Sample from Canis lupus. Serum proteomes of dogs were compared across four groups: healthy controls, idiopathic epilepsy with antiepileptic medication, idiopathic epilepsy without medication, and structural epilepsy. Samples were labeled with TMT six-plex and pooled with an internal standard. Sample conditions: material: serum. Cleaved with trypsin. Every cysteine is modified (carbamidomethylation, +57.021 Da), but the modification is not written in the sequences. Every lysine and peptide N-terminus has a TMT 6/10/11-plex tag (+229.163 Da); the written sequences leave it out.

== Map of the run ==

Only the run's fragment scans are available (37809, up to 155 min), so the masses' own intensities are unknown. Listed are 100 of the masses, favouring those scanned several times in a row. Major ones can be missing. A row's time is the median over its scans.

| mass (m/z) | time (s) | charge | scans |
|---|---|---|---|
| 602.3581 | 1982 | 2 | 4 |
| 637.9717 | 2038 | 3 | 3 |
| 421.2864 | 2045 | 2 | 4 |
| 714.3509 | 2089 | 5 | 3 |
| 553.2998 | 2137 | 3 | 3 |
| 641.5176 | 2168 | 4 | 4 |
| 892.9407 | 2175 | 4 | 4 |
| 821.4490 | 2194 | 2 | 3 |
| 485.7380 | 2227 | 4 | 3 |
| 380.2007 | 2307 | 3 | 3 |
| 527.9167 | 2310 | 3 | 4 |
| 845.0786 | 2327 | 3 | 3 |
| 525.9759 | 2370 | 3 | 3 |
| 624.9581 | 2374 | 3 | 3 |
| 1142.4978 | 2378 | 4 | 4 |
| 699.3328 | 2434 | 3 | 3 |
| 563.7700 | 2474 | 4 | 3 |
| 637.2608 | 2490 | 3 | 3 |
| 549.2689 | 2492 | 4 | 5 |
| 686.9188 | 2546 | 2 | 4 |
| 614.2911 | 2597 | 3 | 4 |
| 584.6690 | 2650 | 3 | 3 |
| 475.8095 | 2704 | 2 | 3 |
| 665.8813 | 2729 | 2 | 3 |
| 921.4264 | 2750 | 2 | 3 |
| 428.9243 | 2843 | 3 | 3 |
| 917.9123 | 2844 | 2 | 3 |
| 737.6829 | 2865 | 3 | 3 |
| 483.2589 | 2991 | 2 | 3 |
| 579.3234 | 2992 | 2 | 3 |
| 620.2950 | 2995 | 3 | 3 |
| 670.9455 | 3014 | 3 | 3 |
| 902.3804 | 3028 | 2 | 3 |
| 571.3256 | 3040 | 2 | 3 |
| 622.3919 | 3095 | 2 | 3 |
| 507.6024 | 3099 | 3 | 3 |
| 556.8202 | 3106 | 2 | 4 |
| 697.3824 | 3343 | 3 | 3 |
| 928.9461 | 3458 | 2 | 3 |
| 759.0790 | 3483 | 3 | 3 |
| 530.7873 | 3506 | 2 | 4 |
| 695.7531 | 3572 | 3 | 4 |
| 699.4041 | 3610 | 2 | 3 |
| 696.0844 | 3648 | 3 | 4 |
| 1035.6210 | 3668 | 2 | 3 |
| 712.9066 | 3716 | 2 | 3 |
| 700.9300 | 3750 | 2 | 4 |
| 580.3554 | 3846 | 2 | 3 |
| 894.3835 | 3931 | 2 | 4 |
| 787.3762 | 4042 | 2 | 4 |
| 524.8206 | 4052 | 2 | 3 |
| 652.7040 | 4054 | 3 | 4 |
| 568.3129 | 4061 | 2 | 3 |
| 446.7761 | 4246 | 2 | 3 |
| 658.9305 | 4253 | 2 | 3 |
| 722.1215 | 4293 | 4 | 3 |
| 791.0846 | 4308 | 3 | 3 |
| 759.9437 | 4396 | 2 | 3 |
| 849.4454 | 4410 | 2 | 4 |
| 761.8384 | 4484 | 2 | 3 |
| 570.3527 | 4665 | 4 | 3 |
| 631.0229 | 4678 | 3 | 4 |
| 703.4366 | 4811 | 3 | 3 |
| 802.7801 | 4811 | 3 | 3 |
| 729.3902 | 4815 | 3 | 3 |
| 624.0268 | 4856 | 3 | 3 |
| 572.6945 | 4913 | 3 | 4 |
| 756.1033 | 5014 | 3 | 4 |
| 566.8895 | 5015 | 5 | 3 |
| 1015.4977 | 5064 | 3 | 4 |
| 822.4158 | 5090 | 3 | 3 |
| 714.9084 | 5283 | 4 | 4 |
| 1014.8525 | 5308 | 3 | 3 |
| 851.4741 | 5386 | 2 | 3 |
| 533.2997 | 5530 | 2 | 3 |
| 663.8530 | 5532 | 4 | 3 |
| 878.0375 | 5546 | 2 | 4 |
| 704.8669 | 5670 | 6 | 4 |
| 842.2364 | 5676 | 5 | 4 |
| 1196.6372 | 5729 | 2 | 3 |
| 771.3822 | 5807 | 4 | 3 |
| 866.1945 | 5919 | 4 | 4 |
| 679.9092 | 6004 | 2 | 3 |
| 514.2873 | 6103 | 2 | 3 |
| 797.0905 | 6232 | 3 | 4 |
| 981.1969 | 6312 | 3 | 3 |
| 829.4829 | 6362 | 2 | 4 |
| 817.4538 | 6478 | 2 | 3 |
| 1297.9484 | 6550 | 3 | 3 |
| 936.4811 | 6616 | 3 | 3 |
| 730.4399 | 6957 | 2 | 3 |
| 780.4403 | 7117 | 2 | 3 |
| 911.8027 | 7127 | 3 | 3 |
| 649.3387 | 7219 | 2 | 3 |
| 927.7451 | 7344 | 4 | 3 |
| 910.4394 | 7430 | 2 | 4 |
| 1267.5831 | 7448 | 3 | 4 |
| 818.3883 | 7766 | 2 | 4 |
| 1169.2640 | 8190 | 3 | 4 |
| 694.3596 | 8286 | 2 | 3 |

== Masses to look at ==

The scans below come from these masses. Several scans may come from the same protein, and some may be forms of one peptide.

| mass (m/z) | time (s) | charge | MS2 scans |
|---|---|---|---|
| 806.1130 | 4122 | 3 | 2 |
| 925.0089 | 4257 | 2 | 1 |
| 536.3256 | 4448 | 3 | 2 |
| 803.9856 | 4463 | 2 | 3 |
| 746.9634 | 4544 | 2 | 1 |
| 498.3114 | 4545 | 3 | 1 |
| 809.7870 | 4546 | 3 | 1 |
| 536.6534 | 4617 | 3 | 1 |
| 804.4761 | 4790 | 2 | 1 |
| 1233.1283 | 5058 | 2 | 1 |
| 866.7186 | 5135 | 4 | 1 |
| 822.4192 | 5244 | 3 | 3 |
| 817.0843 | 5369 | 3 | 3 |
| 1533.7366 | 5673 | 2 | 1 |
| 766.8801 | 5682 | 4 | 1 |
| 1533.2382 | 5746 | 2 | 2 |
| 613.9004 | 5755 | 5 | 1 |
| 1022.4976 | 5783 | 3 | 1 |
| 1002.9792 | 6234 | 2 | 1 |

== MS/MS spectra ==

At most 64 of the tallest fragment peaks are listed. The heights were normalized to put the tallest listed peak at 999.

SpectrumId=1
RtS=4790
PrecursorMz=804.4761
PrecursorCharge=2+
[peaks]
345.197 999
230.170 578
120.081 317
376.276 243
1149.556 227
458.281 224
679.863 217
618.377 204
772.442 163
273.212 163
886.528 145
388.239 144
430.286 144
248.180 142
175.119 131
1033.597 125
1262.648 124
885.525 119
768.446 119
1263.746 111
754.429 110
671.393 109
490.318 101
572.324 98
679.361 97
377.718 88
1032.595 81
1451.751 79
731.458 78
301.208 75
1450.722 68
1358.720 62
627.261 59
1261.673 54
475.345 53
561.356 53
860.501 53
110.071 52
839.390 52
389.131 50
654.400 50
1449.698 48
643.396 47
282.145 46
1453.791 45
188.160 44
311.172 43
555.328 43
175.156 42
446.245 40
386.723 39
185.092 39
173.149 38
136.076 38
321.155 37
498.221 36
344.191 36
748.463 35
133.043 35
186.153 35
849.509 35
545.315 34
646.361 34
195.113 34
Peak labels:
m/z 133.04: imm. C(cam)
m/z 230.17: intact tag
m/z 345.20: b1
m/z 376.28: y1
m/z 446.25: b2
m/z 475.35: y2
m/z 545.32: b3
m/z 646.36: b4
m/z 748.46: y4
m/z 849.51: y5
m/z 860.50: b6
m/z 1263.75: y9
Suggested sequence: N[Deamidated]TVTLTCLVK - 0.99

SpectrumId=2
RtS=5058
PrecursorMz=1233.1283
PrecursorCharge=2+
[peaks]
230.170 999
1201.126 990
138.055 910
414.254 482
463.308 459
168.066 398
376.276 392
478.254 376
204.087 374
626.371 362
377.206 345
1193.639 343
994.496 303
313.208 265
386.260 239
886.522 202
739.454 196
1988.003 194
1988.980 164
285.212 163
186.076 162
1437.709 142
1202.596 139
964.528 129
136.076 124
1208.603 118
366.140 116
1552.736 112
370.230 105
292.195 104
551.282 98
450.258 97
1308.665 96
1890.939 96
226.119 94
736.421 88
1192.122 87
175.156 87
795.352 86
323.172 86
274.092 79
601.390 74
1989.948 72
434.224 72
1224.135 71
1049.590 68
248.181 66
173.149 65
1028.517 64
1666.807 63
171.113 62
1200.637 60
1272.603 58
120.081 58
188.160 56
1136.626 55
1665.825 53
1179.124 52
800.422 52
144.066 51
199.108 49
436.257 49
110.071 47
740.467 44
Peak labels:
m/z 120.08: imm. F
m/z 136.08: imm. Y
m/z 230.17: intact tag
m/z 323.17: int PPQ
m/z 376.28: y1
m/z 377.21: b1
m/z 414.25: b2-CH4SO
m/z 436.26: int PPQL
m/z 450.26: a2
m/z 463.31: y2
m/z 478.25: b2
m/z 551.28: int PPQLD
m/z 626.37: y3
m/z 736.42: b5-CH4SO
m/z 739.45: y4
m/z 800.42: b5
m/z 886.52: y5
m/z 964.53: b7-CH4SO
m/z 994.50: y15²⁺
m/z 1028.52: b7
m/z 1049.59: y6
m/z 1136.63: y7
m/z 1193.64: y8
m/z 1201.13: parent-CH4SO²⁺
m/z 1208.60: b9-CH4SO
m/z 1272.60: b9
m/z 1308.67: y9
m/z 1437.71: y10
m/z 1552.74: y11
m/z 1665.83: y12
m/z 1890.94: y14
m/z 1988.00: y15
Suggested sequence: M[Oxidation]TPPQLDEDGSYFLYSK - 0.90

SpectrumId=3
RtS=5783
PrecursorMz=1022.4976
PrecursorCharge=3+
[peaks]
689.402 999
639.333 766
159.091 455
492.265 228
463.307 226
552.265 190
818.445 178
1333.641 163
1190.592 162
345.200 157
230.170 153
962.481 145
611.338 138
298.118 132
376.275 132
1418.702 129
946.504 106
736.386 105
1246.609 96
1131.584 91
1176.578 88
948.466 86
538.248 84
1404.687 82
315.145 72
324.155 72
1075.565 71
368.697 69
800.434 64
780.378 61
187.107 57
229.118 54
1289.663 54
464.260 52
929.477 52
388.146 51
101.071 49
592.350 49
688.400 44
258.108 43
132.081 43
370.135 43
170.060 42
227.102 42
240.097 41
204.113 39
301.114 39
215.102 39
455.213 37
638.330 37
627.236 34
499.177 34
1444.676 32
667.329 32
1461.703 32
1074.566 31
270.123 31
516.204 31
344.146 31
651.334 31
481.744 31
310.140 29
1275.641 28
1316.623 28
Peak labels:
m/z 101.07: imm. Q
m/z 159.09: imm. W
m/z 187.11: int DV-CO
m/z 215.10: int DV
m/z 227.10: int PE
m/z 229.12: int ID
m/z 230.17: intact tag
m/z 240.10: int QE-H2O
m/z 258.11: int QE
m/z 301.11: int N[Deamidated]GQ
m/z 315.15: int WQ
m/z 324.16: int PPE
m/z 344.15: int DVE
m/z 345.20: b1
m/z 376.28: y1
m/z 388.15: int QSN[Deamidated]G
m/z 455.21: int PEID
m/z 463.31: y2
m/z 492.27: b2
m/z 552.27: int PPEID
m/z 592.35: y3
m/z 611.34: a3
m/z 639.33: b3
m/z 651.33: int PPEIDV
m/z 667.33: y10²⁺
m/z 689.40: y4
m/z 736.39: b4
m/z 800.43: y5-H2O
m/z 818.45: y5
m/z 929.48: y6-NH3
m/z 946.50: y6
m/z 962.48: b6
m/z 1074.57: y7
m/z 1075.57: b7
m/z 1131.58: y8
m/z 1190.59: b8
m/z 1246.61: y9
m/z 1289.66: b9
m/z 1316.62: y10-NH3
m/z 1333.64: y10
m/z 1418.70: b10
m/z 1444.68: y11-NH3
m/z 1461.70: y11
Suggested sequence: DFFPPEIDVEWQSN[Deamidated]GQQEPESK - 0.99

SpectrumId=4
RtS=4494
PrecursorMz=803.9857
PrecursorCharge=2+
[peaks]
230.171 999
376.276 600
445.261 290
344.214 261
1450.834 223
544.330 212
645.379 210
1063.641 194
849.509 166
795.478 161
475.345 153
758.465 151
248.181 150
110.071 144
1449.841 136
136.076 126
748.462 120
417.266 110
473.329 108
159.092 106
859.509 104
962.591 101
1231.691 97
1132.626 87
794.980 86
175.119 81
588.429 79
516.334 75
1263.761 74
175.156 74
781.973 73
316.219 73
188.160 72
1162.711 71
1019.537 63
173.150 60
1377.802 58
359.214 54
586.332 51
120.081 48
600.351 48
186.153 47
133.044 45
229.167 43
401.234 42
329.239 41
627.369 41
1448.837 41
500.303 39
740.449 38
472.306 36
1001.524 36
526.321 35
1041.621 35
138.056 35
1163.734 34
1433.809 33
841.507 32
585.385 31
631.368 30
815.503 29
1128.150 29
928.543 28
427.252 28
Against scan 1, this peptide measures about 0.98 Da lighter. The peaks in common include scan 1's y1, y2, y4, y5 and y9. Moved by the same mass: scan 1's b1 to 344.21, b2 to 445.26, b3 to 544.33, b4 to 645.38, b6 to 859.51.
Peak labels:
m/z 133.04: imm. C(cam)
m/z 230.17: intact tag
m/z 316.22: a1
m/z 344.21: b1
m/z 376.28: y1
m/z 417.27: a2
m/z 427.25: b2-H2O
m/z 445.26: b2
m/z 475.35: y2
m/z 516.33: a3
m/z 526.32: b3-H2O
m/z 544.33: b3
m/z 588.43: y3
m/z 627.37: b4-H2O
m/z 645.38: b4
m/z 740.45: b5-H2O
m/z 748.46: y4
m/z 758.47: b5
m/z 794.98: parent-H2O²⁺
m/z 795.48: parent-NH3²⁺
m/z 841.51: b6-H2O
m/z 849.51: y5
m/z 859.51: b6
m/z 962.59: y6
m/z 1001.52: b7-H2O
m/z 1019.54: b7
m/z 1063.64: y7
m/z 1132.63: b8
m/z 1162.71: y8
m/z 1231.69: b9
m/z 1263.76: y9
Suggested sequence: NTVTLTCLVK - 0.99

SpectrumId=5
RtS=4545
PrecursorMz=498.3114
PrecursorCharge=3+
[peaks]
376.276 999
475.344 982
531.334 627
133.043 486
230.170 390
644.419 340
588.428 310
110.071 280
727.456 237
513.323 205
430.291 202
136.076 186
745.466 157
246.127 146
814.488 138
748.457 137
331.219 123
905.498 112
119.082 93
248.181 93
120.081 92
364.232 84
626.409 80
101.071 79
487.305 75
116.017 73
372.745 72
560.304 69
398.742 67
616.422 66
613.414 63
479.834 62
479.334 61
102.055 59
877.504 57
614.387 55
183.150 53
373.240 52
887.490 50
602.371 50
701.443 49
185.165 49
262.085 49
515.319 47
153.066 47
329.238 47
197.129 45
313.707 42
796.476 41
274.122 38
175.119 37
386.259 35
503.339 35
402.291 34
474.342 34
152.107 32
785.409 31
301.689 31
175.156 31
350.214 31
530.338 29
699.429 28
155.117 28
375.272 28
Relative to scan 4, the neutral mass is about 114.04 Da lighter. Recurring here: scan 4's y1, y2, y3 and y4. Shifted by that mass: that scan's b2 to 331.22 (b1 here), b3 to 430.29 (b2 here), b4 to 531.33 (b3 here), b5 to 644.42 (b4 here), b6 to 745.47 (b5 here).
Peak labels:
m/z 133.04: imm. C(cam)
m/z 230.17: intact tag
m/z 246.13: int CL-CO
m/z 262.09: int TC
m/z 274.12: int CL
m/z 331.22: b1
m/z 376.28: y1
m/z 402.29: a2
m/z 430.29: b2
m/z 475.34: y2
m/z 503.34: a3
m/z 513.32: b3-H2O
m/z 531.33: b3
m/z 588.43: y3
m/z 616.42: a4
m/z 626.41: b4-H2O
m/z 644.42: b4
m/z 727.46: b5-H2O
m/z 745.47: b5
m/z 748.46: y4
m/z 877.50: a6
m/z 887.49: b6-H2O
m/z 905.50: b6
Suggested sequence: TVTLTCLVK - 0.99

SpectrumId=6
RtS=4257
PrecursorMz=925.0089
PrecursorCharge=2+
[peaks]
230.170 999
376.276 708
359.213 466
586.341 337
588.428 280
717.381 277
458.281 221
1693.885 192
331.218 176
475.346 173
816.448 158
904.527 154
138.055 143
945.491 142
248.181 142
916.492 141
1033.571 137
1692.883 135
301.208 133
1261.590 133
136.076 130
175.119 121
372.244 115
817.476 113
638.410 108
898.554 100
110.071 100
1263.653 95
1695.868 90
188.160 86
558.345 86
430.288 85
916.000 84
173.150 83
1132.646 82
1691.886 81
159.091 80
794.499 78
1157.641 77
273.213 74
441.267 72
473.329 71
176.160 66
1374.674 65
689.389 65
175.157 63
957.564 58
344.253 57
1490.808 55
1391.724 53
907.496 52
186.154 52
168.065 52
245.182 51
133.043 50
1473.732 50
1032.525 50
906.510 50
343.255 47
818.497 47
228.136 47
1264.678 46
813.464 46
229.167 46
Peak labels:
m/z 228.14: int VQ
m/z 230.17: intact tag
m/z 331.22: a1
m/z 359.21: b1
m/z 376.28: y1
m/z 430.29: a2
m/z 458.28: b2
m/z 475.35: y2
m/z 558.35: a3
m/z 586.34: b3
m/z 588.43: y3
m/z 689.39: a4
m/z 717.38: b4
m/z 816.45: b5
m/z 904.53: y7
m/z 916.00: parent-H2O²⁺
m/z 916.49: parent-NH3²⁺
m/z 945.49: b6
m/z 1032.53: b7
m/z 1033.57: y8
m/z 1132.65: y9
m/z 1261.59: b10
m/z 1374.67: b11
m/z 1391.72: y11
m/z 1473.73: b12
m/z 1490.81: y12
Suggested sequence: EVQMVESGGDLVK - 0.99

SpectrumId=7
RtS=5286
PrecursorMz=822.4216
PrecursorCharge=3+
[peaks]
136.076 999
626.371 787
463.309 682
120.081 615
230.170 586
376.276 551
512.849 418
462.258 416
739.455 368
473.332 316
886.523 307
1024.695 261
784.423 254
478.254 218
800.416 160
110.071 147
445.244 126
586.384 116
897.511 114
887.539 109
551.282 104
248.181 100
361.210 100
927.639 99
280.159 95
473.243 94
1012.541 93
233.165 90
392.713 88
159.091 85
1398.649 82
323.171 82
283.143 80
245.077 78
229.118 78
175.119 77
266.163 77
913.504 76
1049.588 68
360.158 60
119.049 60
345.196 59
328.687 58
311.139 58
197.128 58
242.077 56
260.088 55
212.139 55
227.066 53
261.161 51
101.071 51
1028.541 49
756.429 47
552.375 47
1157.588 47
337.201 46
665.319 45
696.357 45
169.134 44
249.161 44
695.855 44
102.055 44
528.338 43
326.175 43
Same neutral mass as scan 2, at another charge, but 4 min later. Shared peaks include that scan's b2, b5, y1, y2, y3, y4, y5 and y6.
Peak labels:
m/z 101.07: imm. Q
m/z 102.06: imm. E
m/z 120.08: imm. F
m/z 136.08: imm. Y
m/z 227.07: int DE-H2O
m/z 229.12: int LD
m/z 230.17: intact tag
m/z 233.17: int FL-CO
m/z 242.08: int DGS-H2O
m/z 245.08: int DE
m/z 260.09: int DGS
m/z 261.16: int FL
m/z 283.14: int YF-CO
m/z 311.14: int YF
m/z 323.17: int PPQ
m/z 376.28: y1
m/z 463.31: y2
m/z 478.25: b2
m/z 551.28: int PPQLD
m/z 626.37: y3
m/z 739.46: y4
m/z 800.42: b5
m/z 886.52: y5
m/z 913.50: b6
m/z 1049.59: y6
m/z 1398.65: b11-H2O
Suggested sequence: M[Oxidation]TPPQLDEDGSYFLYSK - 0.80; alternatively MTPP[Oxidation]QLDEDGSYFLYSK - 0.05
Same sequence; the site is what is uncertain.

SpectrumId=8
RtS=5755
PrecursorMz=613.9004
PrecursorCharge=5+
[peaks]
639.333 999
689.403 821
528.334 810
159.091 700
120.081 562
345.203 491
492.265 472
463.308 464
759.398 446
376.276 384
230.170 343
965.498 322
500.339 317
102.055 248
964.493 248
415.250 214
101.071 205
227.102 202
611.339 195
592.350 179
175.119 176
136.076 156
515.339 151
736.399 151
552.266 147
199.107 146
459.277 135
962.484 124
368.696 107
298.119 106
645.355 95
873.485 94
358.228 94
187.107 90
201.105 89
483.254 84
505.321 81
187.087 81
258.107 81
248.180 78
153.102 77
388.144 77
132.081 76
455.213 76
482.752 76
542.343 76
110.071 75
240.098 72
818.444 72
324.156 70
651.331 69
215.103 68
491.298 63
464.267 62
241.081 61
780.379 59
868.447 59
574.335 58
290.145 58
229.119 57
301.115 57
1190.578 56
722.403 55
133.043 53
The same neutral mass as scan 3, at another charge and at about the same time. The peaks in common include that scan's b2, b3, b6, y1, y2, y3, y4 and y5.
Peak labels:
m/z 101.07: imm. Q
m/z 102.06: imm. E
m/z 120.08: imm. F
m/z 159.09: imm. W
m/z 187.11: int DV-CO
m/z 199.11: int PE-CO
m/z 215.10: int DV
m/z 227.10: int PE
m/z 229.12: int ID
m/z 230.17: intact tag
m/z 240.10: int QE-H2O
m/z 258.11: int QE
m/z 301.12: int N[Deamidated]GQ
m/z 324.16: int PPE
m/z 376.28: y1
m/z 388.14: int QSN[Deamidated]G
m/z 455.21: int PEID
m/z 463.31: y2
m/z 464.27: a2
m/z 492.27: b2
m/z 552.27: int PPEID
m/z 574.34: y3-H2O
m/z 592.35: y3
m/z 611.34: a3
m/z 639.33: b3
m/z 651.33: int PPEIDV
m/z 689.40: y4
m/z 818.44: y5
m/z 962.48: b6
Suggested sequence: DFFPPEIDVEWQSN[Deamidated]GQQEPESK - 0.75

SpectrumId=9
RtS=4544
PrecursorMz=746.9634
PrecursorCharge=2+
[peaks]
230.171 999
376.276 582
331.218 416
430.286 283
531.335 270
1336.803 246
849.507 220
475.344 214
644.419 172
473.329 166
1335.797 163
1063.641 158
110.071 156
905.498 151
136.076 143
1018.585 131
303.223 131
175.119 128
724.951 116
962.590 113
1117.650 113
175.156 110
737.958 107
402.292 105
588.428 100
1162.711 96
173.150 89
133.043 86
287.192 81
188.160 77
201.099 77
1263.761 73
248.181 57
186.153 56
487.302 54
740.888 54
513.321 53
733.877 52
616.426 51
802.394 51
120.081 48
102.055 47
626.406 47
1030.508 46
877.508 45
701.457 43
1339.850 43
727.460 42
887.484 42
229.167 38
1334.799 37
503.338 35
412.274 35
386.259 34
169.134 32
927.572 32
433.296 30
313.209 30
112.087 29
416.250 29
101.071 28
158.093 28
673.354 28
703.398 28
The same neutral mass as scan 5, at another charge and at about the same time. Shared peaks include scan 5's b1, b2, b3, b4, b6, y1, y2 and y3.
Peak labels:
m/z 133.04: imm. C(cam)
m/z 230.17: intact tag
m/z 303.22: a1
m/z 331.22: b1
m/z 376.28: y1
m/z 402.29: a2
m/z 412.27: b2-H2O
m/z 416.25: y5-H2O²⁺
m/z 430.29: b2
m/z 475.34: y2
m/z 503.34: a3
m/z 513.32: b3-H2O
m/z 531.34: b3
m/z 588.43: y3
m/z 616.43: a4
m/z 626.41: b4-H2O
m/z 644.42: b4
m/z 727.46: b5-H2O
m/z 737.96: parent-H2O²⁺
m/z 849.51: y5
m/z 877.51: a6
m/z 887.48: b6-H2O
m/z 905.50: b6
m/z 962.59: y6
m/z 1018.59: b7
m/z 1063.64: y7
m/z 1117.65: b8
m/z 1162.71: y8
Suggested sequence: TVTLTCLVK - 0.99

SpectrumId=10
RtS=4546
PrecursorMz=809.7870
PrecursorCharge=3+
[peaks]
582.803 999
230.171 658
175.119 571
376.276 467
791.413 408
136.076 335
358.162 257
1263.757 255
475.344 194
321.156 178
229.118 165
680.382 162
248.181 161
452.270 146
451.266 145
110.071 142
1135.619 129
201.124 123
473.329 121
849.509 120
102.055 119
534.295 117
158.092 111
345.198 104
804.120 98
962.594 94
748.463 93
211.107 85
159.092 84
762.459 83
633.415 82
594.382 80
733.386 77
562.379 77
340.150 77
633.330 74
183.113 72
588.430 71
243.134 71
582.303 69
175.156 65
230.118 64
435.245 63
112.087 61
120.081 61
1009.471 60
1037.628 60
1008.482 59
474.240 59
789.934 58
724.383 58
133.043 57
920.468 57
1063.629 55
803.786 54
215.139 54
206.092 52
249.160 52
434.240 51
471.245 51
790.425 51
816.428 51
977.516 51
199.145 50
Against scan 1, this peptide measures about 819.40 Da heavier. Shared peaks include that scan's y1, y2, y4, y5 and y9.
Peak labels:
m/z 102.06: imm. E
m/z 133.04: imm. C(cam)
m/z 230.17: intact tag
m/z 345.20: b1
m/z 376.28: y1
m/z 474.24: b2
m/z 475.34: y2
m/z 582.80: b6²⁺
m/z 588.43: y3
m/z 633.33: b7²⁺
m/z 724.38: b9-H2O²⁺
m/z 733.39: b9²⁺
m/z 748.46: y4
m/z 789.93: b10²⁺
m/z 803.79: parent-H2O³⁺
m/z 804.12: parent-NH3³⁺
m/z 849.51: y5
m/z 920.47: b12²⁺
m/z 962.59: y6
m/z 1263.76: y9
Suggested sequence: DEMSKN[Deamidated]TVTLTCLVK - 0.98

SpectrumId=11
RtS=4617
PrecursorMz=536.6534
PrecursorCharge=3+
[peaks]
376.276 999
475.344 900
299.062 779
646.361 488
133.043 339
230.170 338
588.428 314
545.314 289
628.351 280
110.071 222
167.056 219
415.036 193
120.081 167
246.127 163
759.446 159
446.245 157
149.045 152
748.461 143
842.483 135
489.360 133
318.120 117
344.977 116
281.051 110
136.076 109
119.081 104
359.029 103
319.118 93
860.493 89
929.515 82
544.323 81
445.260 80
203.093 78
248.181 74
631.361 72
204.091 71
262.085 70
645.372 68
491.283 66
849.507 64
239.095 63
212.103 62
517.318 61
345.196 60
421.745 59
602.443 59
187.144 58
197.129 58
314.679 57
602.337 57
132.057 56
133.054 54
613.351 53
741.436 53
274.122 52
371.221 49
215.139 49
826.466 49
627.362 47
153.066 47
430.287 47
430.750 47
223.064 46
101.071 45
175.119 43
The same neutral mass as scan 1, in a different charge state, but 3 min earlier. Shared peaks include scan 1's b2, b3, b4, b6, y1, y2, y4 and y5.
Peak labels:
m/z 133.04: imm. C(cam)
m/z 187.14: int TL-CO
m/z 197.13: int TL-H2O
m/z 215.14: int TL
m/z 230.17: intact tag
m/z 246.13: int CL-CO
m/z 262.09: int TC
m/z 274.12: int CL
m/z 345.20: b1
m/z 376.28: y1
m/z 446.25: b2
m/z 475.34: y2
m/z 517.32: a3
m/z 545.31: b3
m/z 588.43: y3
m/z 628.35: b4-H2O
m/z 646.36: b4
m/z 741.44: b5-H2O
m/z 748.46: y4
m/z 759.45: b5
m/z 842.48: b6-H2O
m/z 849.51: y5
m/z 860.49: b6
Suggested sequence: N[Deamidated]TVTLTCLVK - 0.99

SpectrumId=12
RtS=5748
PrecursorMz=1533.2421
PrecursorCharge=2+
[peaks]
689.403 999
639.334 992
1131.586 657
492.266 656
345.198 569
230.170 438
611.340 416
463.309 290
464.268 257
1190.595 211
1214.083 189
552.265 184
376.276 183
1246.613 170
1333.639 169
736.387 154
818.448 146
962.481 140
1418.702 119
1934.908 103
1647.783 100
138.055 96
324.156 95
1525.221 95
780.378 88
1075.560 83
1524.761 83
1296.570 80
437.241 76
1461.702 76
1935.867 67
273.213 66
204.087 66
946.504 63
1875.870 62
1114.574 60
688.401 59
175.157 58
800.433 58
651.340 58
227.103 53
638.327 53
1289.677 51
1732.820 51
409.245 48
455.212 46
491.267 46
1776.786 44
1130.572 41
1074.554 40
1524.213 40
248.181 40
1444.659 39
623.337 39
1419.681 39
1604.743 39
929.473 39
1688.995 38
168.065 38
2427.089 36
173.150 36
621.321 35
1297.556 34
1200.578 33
Same neutral mass as scan 3, in a different charge state. The peaks in common include that scan's y4, y5, y6, y7, y8, y9, y10 and y11.
Peak labels:
m/z 227.10: int PE
m/z 230.17: intact tag
m/z 324.16: int PPE
m/z 345.20: b1
m/z 376.28: y1
m/z 437.24: int PPEI
m/z 455.21: int PEID
m/z 463.31: y2
m/z 464.27: a2
m/z 492.27: b2
m/z 552.27: int PPEID
m/z 611.34: a3
m/z 621.32: b3-H2O
m/z 639.33: b3
m/z 689.40: y4
m/z 736.39: b4
m/z 800.43: y5-H2O
m/z 818.45: y5
m/z 929.47: y6-NH3
m/z 946.50: y6
m/z 962.48: b6
m/z 1074.55: y7
m/z 1075.56: b7
m/z 1131.59: y8
m/z 1190.60: b8
m/z 1214.08: y19²⁺
m/z 1246.61: y9
m/z 1333.64: y10
m/z 1418.70: b10
m/z 1461.70: y11
m/z 1647.78: y12
m/z 1934.91: b14
Suggested sequence: DFFPPEIDVEWQSN[Deamidated]GQQEPESK - 0.99

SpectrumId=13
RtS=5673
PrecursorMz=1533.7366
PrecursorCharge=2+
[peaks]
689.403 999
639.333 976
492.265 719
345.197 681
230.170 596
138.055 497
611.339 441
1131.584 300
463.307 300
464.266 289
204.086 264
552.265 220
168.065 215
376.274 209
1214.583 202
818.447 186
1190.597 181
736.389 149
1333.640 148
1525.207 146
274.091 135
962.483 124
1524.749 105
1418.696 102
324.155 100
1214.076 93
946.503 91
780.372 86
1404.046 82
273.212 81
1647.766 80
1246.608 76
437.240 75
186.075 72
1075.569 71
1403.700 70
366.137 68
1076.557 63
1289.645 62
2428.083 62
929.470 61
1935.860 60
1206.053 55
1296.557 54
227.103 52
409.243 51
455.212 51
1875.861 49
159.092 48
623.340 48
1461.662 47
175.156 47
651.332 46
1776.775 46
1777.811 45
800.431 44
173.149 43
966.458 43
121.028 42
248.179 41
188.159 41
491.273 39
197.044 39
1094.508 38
Peak labels:
m/z 159.09: imm. W
m/z 227.10: int PE
m/z 230.17: intact tag
m/z 324.16: int PPE
m/z 345.20: b1
m/z 376.27: y1
m/z 437.24: int PPEI
m/z 455.21: int PEID
m/z 463.31: y2
m/z 464.27: a2
m/z 492.27: b2
m/z 552.27: int PPEID
m/z 611.34: a3
m/z 639.33: b3
m/z 651.33: int PPEIDV
m/z 689.40: y4
m/z 736.39: b4
m/z 800.43: y5-H2O
m/z 818.45: y5
m/z 929.47: y6-NH3
m/z 946.50: y6
m/z 962.48: b6
m/z 1075.57: b7
m/z 1131.58: y8
m/z 1190.60: b8
m/z 1214.08: y19²⁺
m/z 1214.58: y19²⁺ isotope
m/z 1246.61: y9
m/z 1289.65: b9
m/z 1333.64: y10
m/z 1418.70: b10
m/z 1647.77: y12
Suggested sequence: DFFPPEIDVEWQSN[Deamidated]GQQEPESK via the M+1 peak - 0.90

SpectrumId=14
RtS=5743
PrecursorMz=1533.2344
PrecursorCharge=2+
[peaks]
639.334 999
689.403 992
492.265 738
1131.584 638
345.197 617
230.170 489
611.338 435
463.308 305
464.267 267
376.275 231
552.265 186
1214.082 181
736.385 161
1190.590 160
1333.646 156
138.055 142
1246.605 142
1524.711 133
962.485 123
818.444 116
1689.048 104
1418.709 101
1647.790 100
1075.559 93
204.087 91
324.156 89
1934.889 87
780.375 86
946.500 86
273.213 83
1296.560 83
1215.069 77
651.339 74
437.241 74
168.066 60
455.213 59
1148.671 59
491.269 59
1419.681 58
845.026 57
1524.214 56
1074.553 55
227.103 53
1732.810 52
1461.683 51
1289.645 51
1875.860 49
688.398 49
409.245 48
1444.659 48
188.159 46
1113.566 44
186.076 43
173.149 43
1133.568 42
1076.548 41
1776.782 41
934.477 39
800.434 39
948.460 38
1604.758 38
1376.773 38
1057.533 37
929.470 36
The same precursor as scan 12 and at about the same time. The peaks in common include scan 12's y6, y7, y8, y9, y10, y11, y12 and y19²⁺.
Peak labels:
m/z 227.10: int PE
m/z 230.17: intact tag
m/z 324.16: int PPE
m/z 345.20: b1
m/z 376.28: y1
m/z 437.24: int PPEI
m/z 455.21: int PEID
m/z 463.31: y2
m/z 464.27: a2
m/z 492.27: b2
m/z 552.27: int PPEID
m/z 611.34: a3
m/z 639.33: b3
m/z 689.40: y4
m/z 736.39: b4
m/z 800.43: y5-H2O
m/z 818.44: y5
m/z 929.47: y6-NH3
m/z 946.50: y6
m/z 962.49: b6
m/z 1057.53: y7-NH3
m/z 1074.55: y7
m/z 1075.56: b7
m/z 1113.57: y8-H2O
m/z 1131.58: y8
m/z 1190.59: b8
m/z 1214.08: y19²⁺
m/z 1246.61: y9
m/z 1289.65: b9
m/z 1333.65: y10
m/z 1418.71: b10
m/z 1444.66: y11-NH3
m/z 1461.68: y11
m/z 1524.21: parent-H2O²⁺
m/z 1524.71: parent-NH3²⁺
m/z 1604.76: b11
m/z 1647.79: y12
m/z 1732.81: b12
m/z 1875.86: y14
m/z 1934.89: b14
Suggested sequence: DFFPPEIDVEWQSN[Deamidated]GQQEPESK - 0.99

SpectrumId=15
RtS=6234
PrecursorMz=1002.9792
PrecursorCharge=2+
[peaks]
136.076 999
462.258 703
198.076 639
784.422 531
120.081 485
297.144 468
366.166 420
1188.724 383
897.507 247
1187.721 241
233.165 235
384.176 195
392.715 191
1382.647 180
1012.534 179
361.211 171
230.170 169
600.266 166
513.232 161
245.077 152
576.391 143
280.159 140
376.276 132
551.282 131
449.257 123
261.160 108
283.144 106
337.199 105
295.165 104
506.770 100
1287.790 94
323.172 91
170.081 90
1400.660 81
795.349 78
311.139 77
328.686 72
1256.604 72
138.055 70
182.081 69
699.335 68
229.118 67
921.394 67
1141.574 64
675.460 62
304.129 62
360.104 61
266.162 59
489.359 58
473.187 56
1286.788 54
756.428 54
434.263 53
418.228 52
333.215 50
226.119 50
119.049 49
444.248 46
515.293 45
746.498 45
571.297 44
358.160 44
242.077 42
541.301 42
Peak labels:
m/z 120.08: imm. F
m/z 136.08: imm. Y
m/z 182.08: y1
m/z 230.17: intact tag
m/z 295.17: y2
m/z 323.17: int PPQ
m/z 333.22: a1
m/z 358.16: int LDE
m/z 360.10: int DED
m/z 361.21: b1
m/z 434.26: a2
m/z 444.25: b2-H2O
m/z 462.26: b2
m/z 473.19: int LDED
m/z 541.30: b3-H2O
m/z 551.28: int PPQLD
m/z 756.43: a5
m/z 784.42: b5
m/z 897.51: b6
m/z 1012.53: b7
m/z 1141.57: b8
m/z 1256.60: b9
m/z 1382.65: b11-H2O
m/z 1400.66: b11
Suggested sequence: MTPPQLDEDGSYFLY - 0.99

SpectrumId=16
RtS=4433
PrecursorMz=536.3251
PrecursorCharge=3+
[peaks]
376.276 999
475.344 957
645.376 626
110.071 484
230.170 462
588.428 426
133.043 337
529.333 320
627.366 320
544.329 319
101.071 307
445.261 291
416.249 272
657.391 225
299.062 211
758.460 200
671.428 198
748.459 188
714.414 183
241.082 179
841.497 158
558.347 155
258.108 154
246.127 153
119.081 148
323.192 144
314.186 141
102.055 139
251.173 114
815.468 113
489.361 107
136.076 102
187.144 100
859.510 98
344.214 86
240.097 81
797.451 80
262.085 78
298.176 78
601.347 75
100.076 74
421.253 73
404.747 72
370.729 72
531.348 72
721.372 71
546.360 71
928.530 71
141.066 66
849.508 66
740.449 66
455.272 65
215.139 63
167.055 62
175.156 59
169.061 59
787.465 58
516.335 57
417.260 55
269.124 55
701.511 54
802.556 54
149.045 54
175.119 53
Same neutral mass as scan 4, at another charge. The peaks in common include that scan's b4, b5, b6, y1, y2, y3, y4 and y5.
Peak labels:
m/z 133.04: imm. C(cam)
m/z 187.14: int TL-CO
m/z 215.14: int TL
m/z 230.17: intact tag
m/z 262.09: int TC
m/z 344.21: b1
m/z 376.28: y1
m/z 416.25: y5-H2O²⁺
m/z 445.26: b2
m/z 475.34: y2
m/z 516.34: a3
m/z 544.33: b3
m/z 588.43: y3
m/z 627.37: b4-H2O
m/z 645.38: b4
m/z 740.45: b5-H2O
m/z 748.46: y4
m/z 758.46: b5
m/z 841.50: b6-H2O
m/z 849.51: y5
m/z 859.51: b6
Suggested sequence: NTVTLTCLVK - 0.99

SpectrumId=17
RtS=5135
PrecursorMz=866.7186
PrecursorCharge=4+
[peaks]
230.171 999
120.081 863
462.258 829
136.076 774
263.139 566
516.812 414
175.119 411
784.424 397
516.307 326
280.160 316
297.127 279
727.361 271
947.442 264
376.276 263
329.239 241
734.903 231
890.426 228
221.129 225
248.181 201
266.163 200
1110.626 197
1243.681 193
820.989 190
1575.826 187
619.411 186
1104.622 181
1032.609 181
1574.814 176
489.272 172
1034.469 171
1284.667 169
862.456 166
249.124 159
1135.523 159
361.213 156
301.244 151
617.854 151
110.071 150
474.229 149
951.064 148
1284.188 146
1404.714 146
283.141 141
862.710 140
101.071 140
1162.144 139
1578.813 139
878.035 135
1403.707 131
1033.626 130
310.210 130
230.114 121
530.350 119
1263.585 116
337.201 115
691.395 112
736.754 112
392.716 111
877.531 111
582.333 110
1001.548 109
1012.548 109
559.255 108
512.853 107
Compared with scan 15, this peptide measures about 1458.90 Da heavier. Recurring here: that scan's b1, b2, b5 and b7.
Peak labels:
m/z 101.07: imm. Q
m/z 120.08: imm. F
m/z 136.08: imm. Y
m/z 175.12: y1
m/z 230.17: intact tag
m/z 310.21: y3²⁺
m/z 361.21: b1
m/z 462.26: b2
m/z 619.41: y3
m/z 736.75: y15³⁺
m/z 784.42: b5
m/z 820.99: y10²⁺
m/z 862.46: parent-NH3⁴⁺
m/z 862.71: parent-NH3⁴⁺ isotope
m/z 877.53: y11²⁺
m/z 878.04: y11²⁺ isotope
m/z 951.06: y12²⁺
m/z 1001.55: y22³⁺
m/z 1012.55: b7
m/z 1032.61: y13²⁺
m/z 1033.63: y7
m/z 1104.62: y15²⁺
m/z 1162.14: y16²⁺
m/z 1284.19: y18²⁺
Suggested sequence: MTPPQLDEDGSYFLYSKLSVDKSR - 0.99

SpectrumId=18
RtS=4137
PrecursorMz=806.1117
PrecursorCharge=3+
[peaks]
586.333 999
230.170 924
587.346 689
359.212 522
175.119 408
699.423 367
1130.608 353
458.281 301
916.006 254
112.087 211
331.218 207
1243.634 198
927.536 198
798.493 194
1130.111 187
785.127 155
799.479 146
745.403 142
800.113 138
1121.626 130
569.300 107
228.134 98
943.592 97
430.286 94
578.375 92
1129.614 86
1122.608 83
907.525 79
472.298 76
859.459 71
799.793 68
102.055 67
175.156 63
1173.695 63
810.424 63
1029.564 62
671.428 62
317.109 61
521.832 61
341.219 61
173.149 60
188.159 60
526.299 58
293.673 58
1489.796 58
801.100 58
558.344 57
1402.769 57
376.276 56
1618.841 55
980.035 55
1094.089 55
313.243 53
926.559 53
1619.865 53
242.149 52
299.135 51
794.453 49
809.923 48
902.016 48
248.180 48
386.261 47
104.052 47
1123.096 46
Against scan 6, this peptide measures about 567.31 Da heavier. Recurring here: scan 6's b1 and b2. Moved by the same mass: scan 6's y1 to 943.59 (y7 here).
Peak labels:
m/z 102.06: imm. E
m/z 104.05: imm. M
m/z 112.09: imm. R-NH3
m/z 175.12: y1
m/z 228.13: int VQ
m/z 230.17: intact tag
m/z 299.14: int PGGS
m/z 317.11: int SGGD
m/z 331.22: a1
m/z 359.21: b1
m/z 430.29: a2
m/z 458.28: b2
m/z 472.30: y7²⁺
m/z 521.83: y8²⁺
m/z 558.34: a3
m/z 569.30: y6-NH3
m/z 578.38: y9²⁺
m/z 800.11: parent-H2O³⁺
m/z 916.01: b13²⁺
m/z 926.56: y7-NH3
m/z 943.59: y7
m/z 980.04: y17²⁺
m/z 1029.56: y18²⁺
Suggested sequence: EVQMVESGGDLVKPGGSLR - 0.90

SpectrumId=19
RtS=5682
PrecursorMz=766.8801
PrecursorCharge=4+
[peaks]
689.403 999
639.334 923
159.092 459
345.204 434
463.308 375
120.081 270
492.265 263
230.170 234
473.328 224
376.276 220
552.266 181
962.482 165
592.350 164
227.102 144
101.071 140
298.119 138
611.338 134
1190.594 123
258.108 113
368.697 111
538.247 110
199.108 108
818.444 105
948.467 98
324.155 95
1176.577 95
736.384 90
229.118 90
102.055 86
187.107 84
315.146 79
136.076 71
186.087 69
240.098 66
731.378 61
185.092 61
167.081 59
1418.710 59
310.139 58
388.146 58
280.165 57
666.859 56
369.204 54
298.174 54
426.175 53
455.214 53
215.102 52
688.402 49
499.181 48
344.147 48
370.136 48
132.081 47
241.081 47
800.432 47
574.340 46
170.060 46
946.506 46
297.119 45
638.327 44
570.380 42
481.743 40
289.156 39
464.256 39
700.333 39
Compared with scan 14, the neutral mass is about 0.96 Da lighter. The peaks in common include scan 14's b6, b8, b10, y1, y2, y4, y5 and y6.
Peak labels:
m/z 101.07: imm. Q
m/z 102.06: imm. E
m/z 120.08: imm. F
m/z 159.09: imm. W
m/z 186.09: int GQ
m/z 187.11: int DV-CO
m/z 199.11: int PE-CO
m/z 215.10: int DV
m/z 227.10: int PE
m/z 229.12: int ID
m/z 230.17: intact tag
m/z 240.10: int QE-H2O
m/z 258.11: int QE
m/z 315.15: int WQ
m/z 324.16: int PPE
m/z 344.15: int DVE
m/z 345.20: y4²⁺
m/z 376.28: y1
m/z 455.21: int PEID
m/z 463.31: y2
m/z 492.27: b2
m/z 552.27: int PPEID
m/z 574.34: y3-H2O
m/z 592.35: y3
m/z 611.34: a3
m/z 639.33: b3
m/z 689.40: y4
m/z 736.38: b4
m/z 800.43: y5-H2O
m/z 818.44: y5
m/z 946.51: y6
m/z 962.48: b6
m/z 1190.59: b8
m/z 1418.71: b10
Suggested sequence: DFFPPEIDVEWQSNGQQEPESK - 0.99

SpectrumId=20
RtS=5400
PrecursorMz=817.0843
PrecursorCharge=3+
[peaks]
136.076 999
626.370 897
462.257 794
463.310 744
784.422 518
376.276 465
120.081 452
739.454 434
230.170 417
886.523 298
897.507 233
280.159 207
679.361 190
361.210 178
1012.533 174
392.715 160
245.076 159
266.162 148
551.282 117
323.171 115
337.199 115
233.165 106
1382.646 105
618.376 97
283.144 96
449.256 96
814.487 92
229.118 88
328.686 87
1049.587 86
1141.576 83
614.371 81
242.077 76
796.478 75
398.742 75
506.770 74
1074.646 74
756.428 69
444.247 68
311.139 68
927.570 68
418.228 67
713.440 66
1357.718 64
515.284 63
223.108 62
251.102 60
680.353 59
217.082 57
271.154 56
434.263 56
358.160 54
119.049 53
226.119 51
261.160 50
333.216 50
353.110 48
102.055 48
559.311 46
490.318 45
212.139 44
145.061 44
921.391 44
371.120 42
Compared with scan 2, this peptide measures about 16.01 Da lighter. Recurring here: scan 2's y1, y2, y3, y4, y5 and y6. Moved by the same mass: scan 2's b5 to 784.42.
Peak labels:
m/z 102.06: imm. E
m/z 120.08: imm. F
m/z 136.08: imm. Y
m/z 145.06: int GS
m/z 217.08: int DE-CO
m/z 223.11: int SY-CO
m/z 226.12: int PQ
m/z 229.12: int LD
m/z 230.17: intact tag
m/z 233.17: int FL-CO
m/z 245.08: int DE
m/z 251.10: int SY
m/z 261.16: int FL
m/z 283.14: int YF-CO
m/z 311.14: int YF
m/z 323.17: int PPQ
m/z 333.22: a1
m/z 358.16: int LDE
m/z 361.21: b1
m/z 376.28: y1
m/z 434.26: a2
m/z 444.25: b2-H2O
m/z 462.26: b2
m/z 463.31: y2
m/z 551.28: int PPQLD
m/z 559.31: b3
m/z 626.37: y3
m/z 739.45: y4
m/z 756.43: a5
m/z 784.42: b5
m/z 886.52: y5
m/z 897.51: b6
m/z 1012.53: b7
m/z 1049.59: y6
m/z 1141.58: b8
m/z 1382.65: b11-H2O
Suggested sequence: MTPPQLDEDGSYFLYSK - 0.99

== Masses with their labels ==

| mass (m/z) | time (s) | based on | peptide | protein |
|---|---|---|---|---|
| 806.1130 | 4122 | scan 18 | EVQMVESGGDLVKPGGSLR | Ig-like domain-containing protein (A0A8C0Q978) |
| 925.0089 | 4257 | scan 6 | EVQMVESGGDLVK | Ig-like domain-containing protein (A0A8C0Q978) |
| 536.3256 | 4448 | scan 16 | NTVTLTCLVK | Ig-like domain-containing protein (A0A8I3P2N6) |
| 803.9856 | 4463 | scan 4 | NTVTLTCLVK | Ig-like domain-containing protein (A0A8I3P2N6) |
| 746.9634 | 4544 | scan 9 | TVTLTCLVK | Ig-like domain-containing protein (A0A8I3P2N6) |
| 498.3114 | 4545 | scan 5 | TVTLTCLVK | Ig-like domain-containing protein (A0A8I3P2N6) |
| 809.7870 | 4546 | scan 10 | DEMSKN[Deamidated]TVTLTCLVK | Ig-like domain-containing protein (A0A8I3P2N6) |
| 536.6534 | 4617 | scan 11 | N[Deamidated]TVTLTCLVK | Ig-like domain-containing protein (A0A8I3P2N6) |
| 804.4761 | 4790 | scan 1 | N[Deamidated]TVTLTCLVK | Ig-like domain-containing protein (A0A8I3P2N6) |
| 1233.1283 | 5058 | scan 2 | M[Oxidation]TPPQLDEDGSYFLYSK | Ig-like domain-containing protein (A0A8I3P2N6) |
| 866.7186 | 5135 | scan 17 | MTPPQLDEDGSYFLYSKLSVDKSR | Ig-like domain-containing protein (A0A8I3P2N6) |
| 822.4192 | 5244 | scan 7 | M[Oxidation]TPPQLDEDGSYFLYSK (site uncertain) | Ig-like domain-containing protein (A0A8I3P2N6) |
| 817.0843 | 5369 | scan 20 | MTPPQLDEDGSYFLYSK | Ig-like domain-containing protein (A0A8I3P2N6) |
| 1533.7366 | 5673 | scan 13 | DFFPPEIDVEWQSN[Deamidated]GQQEPESK via the M+1 peak | Ig-like domain-containing protein (A0A8I3P2N6) |
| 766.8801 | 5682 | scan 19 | DFFPPEIDVEWQSNGQQEPESK | Ig-like domain-containing protein (A0A8I3P2N6) |
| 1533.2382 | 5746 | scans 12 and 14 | DFFPPEIDVEWQSN[Deamidated]GQQEPESK | Ig-like domain-containing protein (A0A8I3P2N6) |
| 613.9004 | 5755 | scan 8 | DFFPPEIDVEWQSN[Deamidated]GQQEPESK (uncertain) | Ig-like domain-containing protein (A0A8I3P2N6), if the peptide is right |
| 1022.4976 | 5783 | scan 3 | DFFPPEIDVEWQSN[Deamidated]GQQEPESK | Ig-like domain-containing protein (A0A8I3P2N6) |
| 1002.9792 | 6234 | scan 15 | MTPPQLDEDGSYFLY | Ig-like domain-containing protein (A0A8I3P2N6) |

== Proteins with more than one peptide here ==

- Scans 1, 2, 3, 4, 5, 7, 9, 10, 11, 12, 13, 14, 15, 16, 17, 19 and 20: 7 peptides of Ig-like domain-containing protein (A0A8I3P2N6). These scans cover residues 379-415 and 418-441 of its 472 residues. Scan 8 may belong here too.
- Scans 6 and 18: 2 peptides of Ig-like domain-containing protein (A0A8C0Q978). These scans cover residues 1-19 of its 104 residues.